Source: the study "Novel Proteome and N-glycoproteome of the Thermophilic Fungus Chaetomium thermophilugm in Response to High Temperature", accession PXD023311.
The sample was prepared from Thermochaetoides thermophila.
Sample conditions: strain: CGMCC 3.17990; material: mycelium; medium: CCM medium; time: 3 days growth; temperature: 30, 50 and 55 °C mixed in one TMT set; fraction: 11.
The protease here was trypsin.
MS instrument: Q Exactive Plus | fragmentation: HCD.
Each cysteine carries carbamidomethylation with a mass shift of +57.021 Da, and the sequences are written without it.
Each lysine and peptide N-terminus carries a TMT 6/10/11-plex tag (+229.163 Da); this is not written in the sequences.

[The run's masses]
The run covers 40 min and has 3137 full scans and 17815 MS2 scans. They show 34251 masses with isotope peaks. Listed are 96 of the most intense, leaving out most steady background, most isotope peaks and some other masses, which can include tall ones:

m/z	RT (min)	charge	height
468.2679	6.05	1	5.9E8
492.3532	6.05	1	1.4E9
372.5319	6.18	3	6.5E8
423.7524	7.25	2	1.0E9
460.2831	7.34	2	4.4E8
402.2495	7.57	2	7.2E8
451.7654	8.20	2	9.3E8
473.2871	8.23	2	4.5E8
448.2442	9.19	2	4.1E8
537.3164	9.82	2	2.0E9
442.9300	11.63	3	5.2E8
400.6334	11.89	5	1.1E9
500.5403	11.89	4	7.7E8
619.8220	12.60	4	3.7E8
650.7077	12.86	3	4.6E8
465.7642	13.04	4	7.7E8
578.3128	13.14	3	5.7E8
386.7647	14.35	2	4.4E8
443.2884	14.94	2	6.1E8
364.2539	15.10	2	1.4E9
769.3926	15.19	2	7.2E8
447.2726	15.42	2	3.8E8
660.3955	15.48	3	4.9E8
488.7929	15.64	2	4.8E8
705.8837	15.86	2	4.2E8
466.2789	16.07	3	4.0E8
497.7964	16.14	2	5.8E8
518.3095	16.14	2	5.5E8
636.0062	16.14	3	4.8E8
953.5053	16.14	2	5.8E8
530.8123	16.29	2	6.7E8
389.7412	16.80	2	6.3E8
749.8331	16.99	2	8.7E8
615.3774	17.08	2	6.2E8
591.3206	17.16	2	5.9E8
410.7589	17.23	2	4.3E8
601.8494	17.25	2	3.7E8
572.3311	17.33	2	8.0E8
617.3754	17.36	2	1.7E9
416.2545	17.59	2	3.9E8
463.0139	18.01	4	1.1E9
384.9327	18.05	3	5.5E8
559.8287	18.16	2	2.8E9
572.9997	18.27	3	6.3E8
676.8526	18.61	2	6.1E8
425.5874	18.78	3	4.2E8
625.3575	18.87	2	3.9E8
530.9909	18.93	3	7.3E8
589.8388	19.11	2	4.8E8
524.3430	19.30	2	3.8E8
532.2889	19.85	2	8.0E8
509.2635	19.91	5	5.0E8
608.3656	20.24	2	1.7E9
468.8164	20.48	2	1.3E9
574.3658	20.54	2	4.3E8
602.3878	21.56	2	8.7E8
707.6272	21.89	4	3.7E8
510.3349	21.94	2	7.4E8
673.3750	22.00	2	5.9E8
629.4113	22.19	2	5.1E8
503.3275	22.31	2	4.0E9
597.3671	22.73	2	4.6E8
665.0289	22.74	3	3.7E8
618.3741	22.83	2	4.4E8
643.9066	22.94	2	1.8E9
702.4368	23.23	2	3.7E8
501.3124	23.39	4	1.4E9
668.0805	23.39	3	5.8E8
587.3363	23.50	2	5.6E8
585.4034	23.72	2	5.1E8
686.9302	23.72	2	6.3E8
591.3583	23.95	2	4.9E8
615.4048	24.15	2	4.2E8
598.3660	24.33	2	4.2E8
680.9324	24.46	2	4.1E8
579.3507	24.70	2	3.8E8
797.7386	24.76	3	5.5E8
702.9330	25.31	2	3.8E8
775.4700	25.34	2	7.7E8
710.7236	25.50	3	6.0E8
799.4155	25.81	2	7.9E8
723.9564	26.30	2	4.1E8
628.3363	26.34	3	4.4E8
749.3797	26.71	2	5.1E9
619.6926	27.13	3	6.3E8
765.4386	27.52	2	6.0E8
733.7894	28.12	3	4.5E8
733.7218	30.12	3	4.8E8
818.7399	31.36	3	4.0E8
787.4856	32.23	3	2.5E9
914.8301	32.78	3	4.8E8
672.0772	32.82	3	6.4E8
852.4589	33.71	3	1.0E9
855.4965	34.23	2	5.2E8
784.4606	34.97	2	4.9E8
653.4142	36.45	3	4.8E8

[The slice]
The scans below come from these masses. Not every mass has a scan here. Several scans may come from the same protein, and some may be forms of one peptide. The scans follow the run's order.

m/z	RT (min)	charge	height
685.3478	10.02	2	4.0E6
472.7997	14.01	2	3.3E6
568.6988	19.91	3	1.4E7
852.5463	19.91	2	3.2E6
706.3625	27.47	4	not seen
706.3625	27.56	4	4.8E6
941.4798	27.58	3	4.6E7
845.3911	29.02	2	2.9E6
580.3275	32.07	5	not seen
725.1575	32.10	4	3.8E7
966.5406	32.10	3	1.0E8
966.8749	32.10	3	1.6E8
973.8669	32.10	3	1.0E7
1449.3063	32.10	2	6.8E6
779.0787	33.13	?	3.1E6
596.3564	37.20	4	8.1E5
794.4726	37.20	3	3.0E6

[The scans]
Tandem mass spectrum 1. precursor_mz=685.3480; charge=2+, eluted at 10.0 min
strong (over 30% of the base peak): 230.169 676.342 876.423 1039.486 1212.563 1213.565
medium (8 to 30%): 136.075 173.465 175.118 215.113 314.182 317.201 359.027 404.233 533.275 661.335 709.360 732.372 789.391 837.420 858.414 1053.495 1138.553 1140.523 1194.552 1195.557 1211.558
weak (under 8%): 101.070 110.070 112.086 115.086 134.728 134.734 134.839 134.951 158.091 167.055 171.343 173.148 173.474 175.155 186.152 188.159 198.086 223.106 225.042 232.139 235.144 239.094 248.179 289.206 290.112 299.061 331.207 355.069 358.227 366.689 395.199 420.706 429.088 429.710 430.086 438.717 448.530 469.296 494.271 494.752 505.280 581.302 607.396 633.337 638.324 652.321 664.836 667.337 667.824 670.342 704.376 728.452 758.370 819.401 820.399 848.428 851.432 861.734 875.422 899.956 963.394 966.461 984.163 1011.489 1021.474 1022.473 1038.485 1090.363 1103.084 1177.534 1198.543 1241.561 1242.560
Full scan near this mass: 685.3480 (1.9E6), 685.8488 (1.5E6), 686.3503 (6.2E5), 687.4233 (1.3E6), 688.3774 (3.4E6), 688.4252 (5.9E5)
Fragment ions: 175.12 -> y1; 232.14 -> y2; 331.21 -> y3; 494.27 -> y4; 581.30 -> y5; 638.32 -> y6; 709.36 -> y7; 837.42 -> y8; 966.46 -> y9; 1053.50 -> y10; 317.20 -> b1; 404.23 -> b2; 533.28 -> b3; 661.34 -> b4; 732.37 -> b5; 789.39 -> b6; 876.42 -> b7; 1039.49 -> b8; 1138.55 -> b9; 158.09 -> y1-NH3; 215.11 -> y2-NH3; 314.18 -> y3-NH3; 819.40 -> y8-H2O; 820.40 -> y8-NH3; 858.41 -> b7-H2O; 1021.47 -> b8-H2O; 289.21 -> a1; 505.28 -> a3; 633.34 -> a4; 704.38 -> a5; 848.43 -> a7; 1011.49 -> a8; 676.34 -> precursor-H2O^2; 101.07 -> imm. Q; 112.09 -> imm. R-NH3; 136.08 -> imm. Y; 230.17 -> whole tag; 1022.47 -> b8-H2O isotope
ID: SSEQAGSYVGR
Estimated confidence: 99%
Source protein: Hydrolase-like protein (CTHT_0049390, G0SB94, Chaetomium thermophilum)

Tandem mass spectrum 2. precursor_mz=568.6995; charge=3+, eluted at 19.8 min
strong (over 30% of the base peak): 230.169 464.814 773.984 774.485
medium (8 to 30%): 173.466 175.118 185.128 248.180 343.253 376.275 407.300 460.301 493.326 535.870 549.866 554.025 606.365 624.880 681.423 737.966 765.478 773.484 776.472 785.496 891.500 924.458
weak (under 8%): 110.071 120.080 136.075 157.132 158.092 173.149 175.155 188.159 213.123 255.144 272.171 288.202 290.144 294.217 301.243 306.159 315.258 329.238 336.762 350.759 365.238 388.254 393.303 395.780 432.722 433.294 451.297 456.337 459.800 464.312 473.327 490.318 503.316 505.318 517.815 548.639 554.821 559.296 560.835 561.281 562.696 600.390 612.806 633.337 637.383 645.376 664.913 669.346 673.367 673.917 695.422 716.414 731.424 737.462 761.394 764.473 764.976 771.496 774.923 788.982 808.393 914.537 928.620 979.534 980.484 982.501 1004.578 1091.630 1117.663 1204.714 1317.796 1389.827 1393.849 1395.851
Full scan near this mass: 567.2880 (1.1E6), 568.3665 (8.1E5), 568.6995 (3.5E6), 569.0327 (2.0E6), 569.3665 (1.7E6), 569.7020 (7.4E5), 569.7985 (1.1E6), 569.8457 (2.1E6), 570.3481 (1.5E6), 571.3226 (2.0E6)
Fragment ions: 376.28 -> y1; 433.29 -> y2; 395.78 -> y3^2; 460.30 -> y4^2; 517.82 -> y5^2; 624.88 -> y7^2; 681.42 -> y8^2; 343.25 -> b1; 456.34 -> b2; 785.50 -> b5; 914.54 -> b6; 664.91 -> b8^2; 451.30 -> y4-H2O^2; 1117.66 -> y6-H2O; 315.26 -> a1; 562.70 -> precursor-H2O^3; 230.17 -> whole tag
ID: LILTDEKGK
Estimated confidence: 99%
Source protein: Hydrolase-like protein (CTHT_0049390, G0SB94, Chaetomium thermophilum)

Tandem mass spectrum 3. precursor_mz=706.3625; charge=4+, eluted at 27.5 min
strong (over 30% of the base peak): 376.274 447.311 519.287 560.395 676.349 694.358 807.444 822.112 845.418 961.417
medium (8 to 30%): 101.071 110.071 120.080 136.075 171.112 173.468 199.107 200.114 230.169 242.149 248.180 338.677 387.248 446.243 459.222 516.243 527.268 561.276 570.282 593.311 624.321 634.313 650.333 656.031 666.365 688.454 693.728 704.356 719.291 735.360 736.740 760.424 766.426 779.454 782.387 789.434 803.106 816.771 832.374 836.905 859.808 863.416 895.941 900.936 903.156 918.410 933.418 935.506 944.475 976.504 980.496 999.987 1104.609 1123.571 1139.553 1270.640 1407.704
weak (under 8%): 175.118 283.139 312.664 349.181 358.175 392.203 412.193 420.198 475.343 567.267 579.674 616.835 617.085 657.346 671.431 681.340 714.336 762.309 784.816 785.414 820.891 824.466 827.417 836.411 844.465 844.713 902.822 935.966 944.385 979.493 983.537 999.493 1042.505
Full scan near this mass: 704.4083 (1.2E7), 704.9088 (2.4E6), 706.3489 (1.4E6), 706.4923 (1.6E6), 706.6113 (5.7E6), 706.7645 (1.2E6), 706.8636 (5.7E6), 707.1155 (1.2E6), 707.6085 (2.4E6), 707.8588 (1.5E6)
Fragment ions: 175.12 -> y1; 349.18 -> y3; 519.29 -> y5; 634.31 -> y6; 735.36 -> y7; 863.42 -> y8; 976.50 -> y9; 1123.57 -> y10; 1270.64 -> y11; 1407.70 -> y12; 704.36 -> y12^2; 845.42 -> y15^2; 895.94 -> y16^2; 944.48 -> y17^2; 446.24 -> b2; 593.31 -> b3; 694.36 -> b4; 807.44 -> b5; 935.51 -> b6; 836.41 -> y15-H2O^2; 836.91 -> y15-NH3^2; 999.49 -> y18-H2O^2; 999.99 -> y18-NH3^2; 676.35 -> b4-H2O; 789.43 -> b5-H2O; 666.37 -> a4; 171.11 -> internal GI; 199.11 -> internal PT; 242.15 -> internal LQ; 283.14 -> internal PGQ; 420.20 -> internal PGQH; 567.27 -> internal PGQHF; 714.34 -> internal PGQHFF; 101.07 -> imm. Q; 110.07 -> imm. H; 120.08 -> imm. F; 230.17 -> whole tag
ID: SEFTLQPTPGQHFFLQTN(deam)GISSR
Estimated confidence: 99%
Source protein: Hydrolase-like protein (CTHT_0049390, G0SB94, Chaetomium thermophilum)

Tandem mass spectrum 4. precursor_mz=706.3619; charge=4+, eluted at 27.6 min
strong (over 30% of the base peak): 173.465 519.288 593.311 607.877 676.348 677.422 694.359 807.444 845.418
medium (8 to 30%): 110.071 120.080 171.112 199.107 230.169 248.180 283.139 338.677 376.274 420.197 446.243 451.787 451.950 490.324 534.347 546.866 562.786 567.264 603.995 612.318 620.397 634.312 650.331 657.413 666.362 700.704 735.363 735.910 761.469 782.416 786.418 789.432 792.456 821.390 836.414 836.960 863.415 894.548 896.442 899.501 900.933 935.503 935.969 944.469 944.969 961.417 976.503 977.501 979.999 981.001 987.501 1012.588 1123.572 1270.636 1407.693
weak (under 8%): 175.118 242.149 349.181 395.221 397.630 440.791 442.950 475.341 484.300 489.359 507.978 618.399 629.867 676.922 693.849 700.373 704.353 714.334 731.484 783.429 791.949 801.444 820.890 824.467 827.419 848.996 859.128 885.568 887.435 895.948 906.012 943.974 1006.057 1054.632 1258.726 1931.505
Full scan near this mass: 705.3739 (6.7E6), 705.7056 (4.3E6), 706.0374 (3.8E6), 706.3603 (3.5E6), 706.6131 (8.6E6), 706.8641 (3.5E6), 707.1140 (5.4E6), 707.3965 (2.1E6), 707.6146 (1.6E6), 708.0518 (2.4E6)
Same precursor as scan 3 and at about the same time. Shared peaks include scan 3's y9, y10, y11, y12, y12^2, y15^2, y16^2 and y17^2.
Fragment ions: 175.12 -> y1; 349.18 -> y3; 519.29 -> y5; 634.31 -> y6; 735.36 -> y7; 863.42 -> y8; 976.50 -> y9; 1123.57 -> y10; 1270.64 -> y11; 1407.69 -> y12; 704.35 -> y12^2; 845.42 -> y15^2; 895.95 -> y16^2; 944.47 -> y17^2; 446.24 -> b2; 593.31 -> b3; 694.36 -> b4; 807.44 -> b5; 935.50 -> b6; 836.41 -> y15-H2O^2; 887.44 -> y16-NH3^2; 676.35 -> b4-H2O; 789.43 -> b5-H2O; 666.36 -> a4; 171.11 -> internal GI; 199.11 -> internal PT; 242.15 -> internal LQ; 283.14 -> internal PGQ; 420.20 -> internal PGQH; 567.26 -> internal PGQHF; 714.33 -> internal PGQHFF; 110.07 -> imm. H; 120.08 -> imm. F; 230.17 -> whole tag; 896.44 -> y16^2 isotope; 944.97 -> y17^2 isotope; 977.50 -> y9 isotope
ID: SEFTLQPTPGQHFFLQTN(deam)GISSR
Estimated confidence: 99%
Source protein: Hydrolase-like protein (CTHT_0049390, G0SB94, Chaetomium thermophilum)

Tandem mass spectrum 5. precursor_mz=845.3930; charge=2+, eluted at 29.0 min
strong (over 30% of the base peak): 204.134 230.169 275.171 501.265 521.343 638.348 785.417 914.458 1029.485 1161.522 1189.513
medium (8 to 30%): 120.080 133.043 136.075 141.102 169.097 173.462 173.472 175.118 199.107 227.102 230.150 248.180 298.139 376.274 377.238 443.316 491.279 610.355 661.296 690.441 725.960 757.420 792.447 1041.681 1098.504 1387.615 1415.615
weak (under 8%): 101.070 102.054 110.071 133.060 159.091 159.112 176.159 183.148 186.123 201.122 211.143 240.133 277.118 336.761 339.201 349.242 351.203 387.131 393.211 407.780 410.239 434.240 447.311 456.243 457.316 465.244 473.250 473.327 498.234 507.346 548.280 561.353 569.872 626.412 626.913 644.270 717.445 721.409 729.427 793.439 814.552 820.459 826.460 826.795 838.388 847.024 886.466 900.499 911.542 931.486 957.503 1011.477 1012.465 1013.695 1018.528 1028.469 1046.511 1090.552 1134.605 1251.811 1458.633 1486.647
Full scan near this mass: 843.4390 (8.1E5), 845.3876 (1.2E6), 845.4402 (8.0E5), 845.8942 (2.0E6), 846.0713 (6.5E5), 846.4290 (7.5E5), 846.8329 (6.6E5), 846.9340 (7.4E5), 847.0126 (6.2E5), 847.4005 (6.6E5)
Fragment ions: no assignments
ID: no peptide assigned

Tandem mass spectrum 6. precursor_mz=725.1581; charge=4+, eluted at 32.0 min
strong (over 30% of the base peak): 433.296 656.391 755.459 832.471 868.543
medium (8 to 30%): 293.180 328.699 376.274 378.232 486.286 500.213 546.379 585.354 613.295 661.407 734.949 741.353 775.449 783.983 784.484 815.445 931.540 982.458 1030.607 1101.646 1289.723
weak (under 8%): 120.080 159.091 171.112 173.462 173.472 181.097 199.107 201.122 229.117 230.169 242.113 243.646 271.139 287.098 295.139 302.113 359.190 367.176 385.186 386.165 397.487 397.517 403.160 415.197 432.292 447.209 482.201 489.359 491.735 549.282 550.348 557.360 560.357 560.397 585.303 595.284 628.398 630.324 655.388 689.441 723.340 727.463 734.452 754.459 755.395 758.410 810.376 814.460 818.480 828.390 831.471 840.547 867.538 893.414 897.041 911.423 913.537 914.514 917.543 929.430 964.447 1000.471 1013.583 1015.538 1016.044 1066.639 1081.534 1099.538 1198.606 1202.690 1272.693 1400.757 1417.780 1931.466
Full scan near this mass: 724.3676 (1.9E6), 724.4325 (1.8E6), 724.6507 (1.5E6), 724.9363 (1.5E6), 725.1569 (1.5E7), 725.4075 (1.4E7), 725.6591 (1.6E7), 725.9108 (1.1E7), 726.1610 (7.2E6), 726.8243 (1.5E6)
Fragment ions: 376.27 -> y1; 433.30 -> y2; 546.38 -> y3; 661.41 -> y4; 775.45 -> y5; 832.47 -> y6; 931.54 -> y7; 1030.61 -> y8; 1101.65 -> y9; 1202.69 -> y10; 1289.72 -> y11; 1417.78 -> y12; 1015.54 -> y17^2; 486.29 -> b3; 585.35 -> b4; 656.39 -> b5; 755.46 -> b6; 868.54 -> b7; 1066.64 -> b9; 814.46 -> y6-H2O; 815.45 -> y6-NH3; 913.54 -> y7-H2O; 914.51 -> y7-NH3; 1013.58 -> y8-NH3; 1272.69 -> y11-NH3; 1400.76 -> y12-NH3; 557.36 -> a4; 628.40 -> a5; 727.46 -> a6; 840.55 -> a7; 171.11 -> internal VA; 181.10 -> internal PT-H2O; 199.11 -> internal PT; 201.12 -> internal DL-CO; 229.12 -> internal DL; 271.14 -> internal VGN; 287.10 -> internal GND; 302.11 -> internal WD; 359.19 -> internal STAV; 367.18 -> internal PTW-H2O; 385.19 -> internal PTW; 386.17 -> internal VGND; 403.16 -> internal TWD; 415.20 -> internal WDL; 500.21 -> internal PTWD; 613.30 -> internal PTWDL; 741.35 -> internal PTWDLQ; 159.09 -> imm. W; 230.17 -> whole tag; 1016.04 -> y17^2 isotope
ID: AGQVAVIPTWDLQSTAVVGNDLGK
Estimated confidence: 99%
Source protein: Hydrolase-like protein (CTHT_0049390, G0SB94, Chaetomium thermophilum)
Likely co-fragmented peptide: GGVADLKPSLAVPQSVVEEALK, 4+, precursor 724.43. Ions: 489.36 -> y2; 560.40 -> y3; 689.44 -> y4; 818.48 -> y5; 917.54 -> y6

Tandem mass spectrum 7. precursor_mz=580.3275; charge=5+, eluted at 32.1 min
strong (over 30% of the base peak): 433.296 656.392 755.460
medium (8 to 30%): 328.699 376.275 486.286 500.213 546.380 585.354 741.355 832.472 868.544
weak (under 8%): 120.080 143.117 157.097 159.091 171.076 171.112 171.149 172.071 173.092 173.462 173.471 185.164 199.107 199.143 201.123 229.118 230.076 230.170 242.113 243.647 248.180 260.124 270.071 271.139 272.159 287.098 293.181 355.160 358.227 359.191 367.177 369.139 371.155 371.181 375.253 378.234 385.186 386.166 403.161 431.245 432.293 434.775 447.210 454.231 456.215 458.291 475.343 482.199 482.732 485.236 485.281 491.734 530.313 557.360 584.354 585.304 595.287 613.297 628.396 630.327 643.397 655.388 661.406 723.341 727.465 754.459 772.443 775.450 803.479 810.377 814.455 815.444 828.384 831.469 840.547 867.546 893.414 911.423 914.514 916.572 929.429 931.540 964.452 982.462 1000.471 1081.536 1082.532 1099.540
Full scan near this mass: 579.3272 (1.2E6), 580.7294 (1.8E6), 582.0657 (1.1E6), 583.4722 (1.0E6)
The same neutral mass as scan 6, at another charge and at about the same time. Shared peaks include scan 6's b7, y1, y2, y3, y4, y5, y6 and y7.
Fragment ions: 376.28 -> y1; 433.30 -> y2; 546.38 -> y3; 661.41 -> y4; 775.45 -> y5; 832.47 -> y6; 931.54 -> y7; 358.23 -> b2; 486.29 -> b3; 585.35 -> b4; 656.39 -> b5; 755.46 -> b6; 868.54 -> b7; 643.40 -> y4-H2O; 814.46 -> y6-H2O; 815.44 -> y6-NH3; 914.51 -> y7-NH3; 458.29 -> a3; 557.36 -> a4; 628.40 -> a5; 727.47 -> a6; 840.55 -> a7; 143.12 -> internal VA-CO; 157.10 -> internal VG; 171.11 -> internal VA; 171.15 -> internal VV-CO; 172.07 -> internal GN; 173.09 -> internal TA; 199.11 -> internal PT; 199.14 -> internal VV; 201.12 -> internal DL-CO; 229.12 -> internal DL; 230.08 -> internal ND; 242.11 -> internal STA-H2O; 260.12 -> internal STA; 271.14 -> internal VGN; 272.16 -> internal TAV; 287.10 -> internal GND; 359.19 -> internal STAV; 367.18 -> internal PTW-H2O; 385.19 -> internal PTW; 386.17 -> internal VGND; 403.16 -> internal TWD; 500.21 -> internal PTWD; 613.30 -> internal PTWDL; 741.36 -> internal PTWDLQ; 159.09 -> imm. W; 230.17 -> whole tag
ID: AGQVAVIPTWDLQSTAVVGNDLGK
Estimated confidence: 99%
Source protein: Hydrolase-like protein (CTHT_0049390, G0SB94, Chaetomium thermophilum)

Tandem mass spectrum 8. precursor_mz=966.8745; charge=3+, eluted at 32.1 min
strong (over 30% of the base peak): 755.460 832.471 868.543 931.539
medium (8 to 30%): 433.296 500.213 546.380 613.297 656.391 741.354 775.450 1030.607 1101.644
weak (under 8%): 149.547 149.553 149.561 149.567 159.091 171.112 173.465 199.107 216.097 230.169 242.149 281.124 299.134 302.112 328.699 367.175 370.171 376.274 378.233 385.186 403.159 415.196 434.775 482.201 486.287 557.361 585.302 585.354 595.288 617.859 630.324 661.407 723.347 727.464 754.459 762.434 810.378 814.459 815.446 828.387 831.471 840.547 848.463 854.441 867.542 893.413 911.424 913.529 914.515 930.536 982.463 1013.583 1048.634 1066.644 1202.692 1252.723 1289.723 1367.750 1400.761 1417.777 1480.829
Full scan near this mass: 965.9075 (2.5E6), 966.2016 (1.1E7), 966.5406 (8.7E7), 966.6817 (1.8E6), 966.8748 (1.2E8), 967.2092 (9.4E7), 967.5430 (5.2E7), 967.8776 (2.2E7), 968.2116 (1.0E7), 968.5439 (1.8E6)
Fragment ions: 376.27 -> y1; 433.30 -> y2; 546.38 -> y3; 661.41 -> y4; 775.45 -> y5; 832.47 -> y6; 931.54 -> y7; 1030.61 -> y8; 1101.64 -> y9; 1202.69 -> y10; 1289.72 -> y11; 1417.78 -> y12; 486.29 -> b3; 585.35 -> b4; 656.39 -> b5; 755.46 -> b6; 868.54 -> b7; 1066.64 -> b9; 1252.72 -> b10; 1367.75 -> b11; 1480.83 -> b12; 814.46 -> y6-H2O; 815.45 -> y6-NH3; 913.53 -> y7-H2O; 914.52 -> y7-NH3; 1013.58 -> y8-NH3; 1400.76 -> y12-NH3; 1048.63 -> b9-H2O; 557.36 -> a4; 727.46 -> a6; 840.55 -> a7; 171.11 -> internal VA; 199.11 -> internal PT; 216.10 -> internal QS; 242.15 -> internal LQ; 302.11 -> internal WD; 367.18 -> internal PTW-H2O; 385.19 -> internal PTW; 403.16 -> internal TWD; 415.20 -> internal WDL; 500.21 -> internal PTWD; 613.30 -> internal PTWDL; 741.35 -> internal PTWDLQ; 159.09 -> imm. W; 230.17 -> whole tag
ID: AGQVAVIPTWDLQSTAVVGNDLGK picked at isotope +1
Estimated confidence: 99%
Source protein: Hydrolase-like protein (CTHT_0049390, G0SB94, Chaetomium thermophilum)

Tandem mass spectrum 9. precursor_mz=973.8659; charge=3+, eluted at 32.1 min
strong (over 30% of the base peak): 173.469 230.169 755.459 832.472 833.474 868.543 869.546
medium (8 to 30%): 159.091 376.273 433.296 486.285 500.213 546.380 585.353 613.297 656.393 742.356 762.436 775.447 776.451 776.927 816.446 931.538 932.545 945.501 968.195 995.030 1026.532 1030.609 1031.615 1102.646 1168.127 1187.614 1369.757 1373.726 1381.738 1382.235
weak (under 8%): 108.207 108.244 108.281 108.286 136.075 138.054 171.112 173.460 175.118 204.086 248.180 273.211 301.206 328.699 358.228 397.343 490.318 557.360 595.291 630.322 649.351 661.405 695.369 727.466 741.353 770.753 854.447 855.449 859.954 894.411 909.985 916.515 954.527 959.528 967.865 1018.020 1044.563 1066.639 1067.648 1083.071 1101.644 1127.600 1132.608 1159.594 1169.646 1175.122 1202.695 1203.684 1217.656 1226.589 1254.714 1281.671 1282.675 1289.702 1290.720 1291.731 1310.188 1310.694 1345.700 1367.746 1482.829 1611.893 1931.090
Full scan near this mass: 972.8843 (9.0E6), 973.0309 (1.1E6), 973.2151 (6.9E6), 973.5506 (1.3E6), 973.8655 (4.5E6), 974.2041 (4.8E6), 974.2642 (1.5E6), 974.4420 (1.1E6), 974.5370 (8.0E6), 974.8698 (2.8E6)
Fragment ions: no assignments
ID: none found

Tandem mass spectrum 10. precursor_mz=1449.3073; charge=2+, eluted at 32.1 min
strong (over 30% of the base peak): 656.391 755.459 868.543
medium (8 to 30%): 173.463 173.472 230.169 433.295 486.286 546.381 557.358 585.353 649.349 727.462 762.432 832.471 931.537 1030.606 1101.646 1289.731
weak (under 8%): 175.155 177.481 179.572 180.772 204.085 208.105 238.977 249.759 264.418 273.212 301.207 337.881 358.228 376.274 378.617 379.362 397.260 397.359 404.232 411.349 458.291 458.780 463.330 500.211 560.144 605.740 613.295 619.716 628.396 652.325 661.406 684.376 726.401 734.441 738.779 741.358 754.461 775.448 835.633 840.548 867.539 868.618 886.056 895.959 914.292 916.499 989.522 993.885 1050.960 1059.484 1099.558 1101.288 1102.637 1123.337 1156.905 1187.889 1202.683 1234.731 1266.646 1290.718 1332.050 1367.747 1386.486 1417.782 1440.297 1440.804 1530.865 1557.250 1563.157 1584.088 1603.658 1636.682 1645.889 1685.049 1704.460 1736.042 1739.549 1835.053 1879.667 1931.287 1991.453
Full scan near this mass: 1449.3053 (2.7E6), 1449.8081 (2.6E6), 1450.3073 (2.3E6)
The same neutral mass as scan 7, at another charge and at about the same time. Shared peaks include that scan's b7, y1, y2, y3, y4, y5, y6 and y7.
Fragment ions: 376.27 -> y1; 433.30 -> y2; 546.38 -> y3; 661.41 -> y4; 775.45 -> y5; 832.47 -> y6; 931.54 -> y7; 1030.61 -> y8; 1101.65 -> y9; 1202.68 -> y10; 1289.73 -> y11; 1417.78 -> y12; 1530.87 -> y13; 1645.89 -> y14; 301.21 -> b1; 358.23 -> b2; 486.29 -> b3; 585.35 -> b4; 656.39 -> b5; 755.46 -> b6; 868.54 -> b7; 1367.75 -> b11; 273.21 -> a1; 458.29 -> a3; 557.36 -> a4; 628.40 -> a5; 727.46 -> a6; 840.55 -> a7; 1440.30 -> precursor-H2O^2; 1440.80 -> precursor-NH3^2; 500.21 -> internal PTWD; 613.30 -> internal PTWDL; 741.36 -> internal PTWDLQ; 230.17 -> whole tag
ID: AGQVAVIPTWDLQSTAVVGNDLGK
Estimated confidence: 99%
Source protein: Hydrolase-like protein (CTHT_0049390, G0SB94, Chaetomium thermophilum)

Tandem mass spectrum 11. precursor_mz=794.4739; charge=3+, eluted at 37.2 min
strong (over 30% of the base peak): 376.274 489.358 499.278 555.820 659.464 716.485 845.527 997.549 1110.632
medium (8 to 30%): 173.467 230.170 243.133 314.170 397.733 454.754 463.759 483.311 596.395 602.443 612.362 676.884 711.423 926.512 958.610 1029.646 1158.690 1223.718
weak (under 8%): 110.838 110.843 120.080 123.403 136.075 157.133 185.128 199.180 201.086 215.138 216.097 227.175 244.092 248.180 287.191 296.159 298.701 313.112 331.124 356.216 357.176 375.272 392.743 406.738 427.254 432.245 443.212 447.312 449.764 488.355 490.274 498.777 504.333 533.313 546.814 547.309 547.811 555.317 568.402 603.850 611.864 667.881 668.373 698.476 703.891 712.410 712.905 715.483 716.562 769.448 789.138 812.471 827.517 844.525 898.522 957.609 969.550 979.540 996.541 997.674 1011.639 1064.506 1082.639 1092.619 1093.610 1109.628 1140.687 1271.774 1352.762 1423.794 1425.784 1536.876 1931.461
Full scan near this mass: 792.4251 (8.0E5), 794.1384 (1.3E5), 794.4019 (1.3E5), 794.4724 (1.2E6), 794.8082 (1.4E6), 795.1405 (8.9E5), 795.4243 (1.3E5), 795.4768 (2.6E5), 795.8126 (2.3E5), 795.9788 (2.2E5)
Fragment ions: 376.27 -> y1; 489.36 -> y2; 602.44 -> y3; 659.46 -> y4; 716.49 -> y5; 845.53 -> y6; 958.61 -> y7; 1029.65 -> y8; 1158.69 -> y9; 1271.77 -> y10; 287.19 -> b1; 483.31 -> b3; 596.40 -> b4; 711.42 -> b5; 812.47 -> b6; 926.51 -> b7; 997.55 -> b8; 1110.63 -> b9; 1223.72 -> b10; 1352.76 -> b11; 1423.79 -> b12; 1536.88 -> b13; 827.52 -> y6-H2O; 1011.64 -> y8-H2O; 1140.69 -> y9-H2O; 979.54 -> b8-H2O; 1092.62 -> b9-H2O; 1093.61 -> b9-NH3; 568.40 -> a4; 898.52 -> a7; 969.55 -> a8; 1082.64 -> a9; 157.13 -> internal AL-CO; 185.13 -> internal AL; 199.18 -> internal LI-CO; 201.09 -> internal EA; 215.14 -> internal IE-CO; 216.10 -> internal TN; 227.18 -> internal LI; 243.13 -> internal IE; 244.09 -> internal EGG; 296.16 -> internal IEA-H2O; 313.11 -> internal DTN-H2O; 314.17 -> internal IEA; 331.12 -> internal DTN; 356.22 -> internal LIE; 357.18 -> internal LEGG; 427.25 -> internal ALIE; 443.21 -> internal EALE; 230.17 -> whole tag
ID: GPVIDTNALIEALEGGLIK
Estimated confidence: 99%
Source protein: Oxidoreductase-like protein (CTHT_0032080, G0S4Y2, Chaetomium thermophilum)

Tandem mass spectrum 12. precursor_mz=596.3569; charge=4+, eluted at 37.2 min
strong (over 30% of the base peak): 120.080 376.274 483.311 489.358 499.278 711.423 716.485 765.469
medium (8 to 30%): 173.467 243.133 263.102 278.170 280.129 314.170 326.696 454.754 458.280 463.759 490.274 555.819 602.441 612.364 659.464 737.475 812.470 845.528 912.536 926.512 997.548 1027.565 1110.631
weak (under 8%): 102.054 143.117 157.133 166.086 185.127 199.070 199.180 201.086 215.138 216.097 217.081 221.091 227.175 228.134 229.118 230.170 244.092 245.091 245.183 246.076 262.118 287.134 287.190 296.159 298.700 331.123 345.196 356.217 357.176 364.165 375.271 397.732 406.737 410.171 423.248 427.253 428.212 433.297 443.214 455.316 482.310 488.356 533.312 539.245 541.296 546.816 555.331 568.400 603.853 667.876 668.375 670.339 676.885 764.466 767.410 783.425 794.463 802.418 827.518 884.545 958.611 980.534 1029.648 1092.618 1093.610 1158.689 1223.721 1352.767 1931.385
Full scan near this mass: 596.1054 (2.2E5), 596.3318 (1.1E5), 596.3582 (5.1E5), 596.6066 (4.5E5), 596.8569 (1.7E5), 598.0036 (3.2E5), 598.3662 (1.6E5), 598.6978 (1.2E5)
Fragment ions: 376.27 -> y1; 489.36 -> y2; 245.18 -> y2^2; 602.44 -> y3; 659.46 -> y4; 716.49 -> y5; 845.53 -> y6; 958.61 -> y7; 1029.65 -> y8; 1158.69 -> y9; 287.19 -> b1; 483.31 -> b3; 711.42 -> b5; 812.47 -> b6; 926.51 -> b7; 997.55 -> b8; 1110.63 -> b9; 1223.72 -> b10; 1352.77 -> b11; 827.52 -> y6-H2O; 794.46 -> b6-H2O; 1092.62 -> b9-H2O; 1093.61 -> b9-NH3; 455.32 -> a3; 157.13 -> internal AL-CO; 185.13 -> internal AL; 199.07 -> internal DT-H2O; 199.18 -> internal LI-CO; 201.09 -> internal EA; 215.14 -> internal IE-CO; 216.10 -> internal TN; 217.08 -> internal DT; 227.18 -> internal LI; 228.13 -> internal GGL; 229.12 -> internal ID; 243.13 -> internal IE; 244.09 -> internal EGG; 287.13 -> internal TNA; 296.16 -> internal IEA-H2O; 314.17 -> internal IEA; 331.12 -> internal DTN; 356.22 -> internal LIE; 357.18 -> internal LEGG; 427.25 -> internal ALIE; 443.21 -> internal EALE; 102.05 -> imm. E; 230.17 -> whole tag
ID: GPVIDTNALIEALEGGLIK picked at isotope +1
Estimated confidence: 99%
Source protein: Oxidoreductase-like protein (CTHT_0032080, G0S4Y2, Chaetomium thermophilum)

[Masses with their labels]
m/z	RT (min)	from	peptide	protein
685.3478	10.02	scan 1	SSEQAGSYVGR	Hydrolase-like protein (G0SB94)
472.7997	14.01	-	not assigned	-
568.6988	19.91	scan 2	LILTDEKGK	Hydrolase-like protein (G0SB94)
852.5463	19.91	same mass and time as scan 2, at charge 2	LILTDEKGK	Hydrolase-like protein (G0SB94)
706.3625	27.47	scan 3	SEFTLQPTPGQHFFLQTN(deam)GISSR	Hydrolase-like protein (G0SB94)
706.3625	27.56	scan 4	SEFTLQPTPGQHFFLQTN(deam)GISSR	Hydrolase-like protein (G0SB94)
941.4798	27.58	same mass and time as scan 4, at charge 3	SEFTLQPTPGQHFFLQTN(deam)GISSR	Hydrolase-like protein (G0SB94)
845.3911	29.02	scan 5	not assigned	-
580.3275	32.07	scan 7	AGQVAVIPTWDLQSTAVVGNDLGK	Hydrolase-like protein (G0SB94)
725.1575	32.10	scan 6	AGQVAVIPTWDLQSTAVVGNDLGK	Hydrolase-like protein (G0SB94)
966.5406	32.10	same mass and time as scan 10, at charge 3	AGQVAVIPTWDLQSTAVVGNDLGK	Hydrolase-like protein (G0SB94)
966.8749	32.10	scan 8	AGQVAVIPTWDLQSTAVVGNDLGK picked at isotope +1	Hydrolase-like protein (G0SB94)
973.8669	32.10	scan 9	not assigned	-
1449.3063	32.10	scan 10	AGQVAVIPTWDLQSTAVVGNDLGK	Hydrolase-like protein (G0SB94)
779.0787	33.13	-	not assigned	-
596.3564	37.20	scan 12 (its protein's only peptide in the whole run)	GPVIDTNALIEALEGGLIK picked at isotope +1	Oxidoreductase-like protein (G0S4Y2) (rests on one peptide)
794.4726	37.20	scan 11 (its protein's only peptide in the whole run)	GPVIDTNALIEALEGGLIK	Oxidoreductase-like protein (G0S4Y2) (rests on one peptide)

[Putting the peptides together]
- Scans 1, 2, 3, 4, 6, 7, 8 and 10: 4 peptides of Hydrolase-like protein (CTHT_0049390, G0SB94, Chaetomium thermophilum). These scans cover residues 28-51, 109-131, 144-154 and 755-763 of its 897 residues.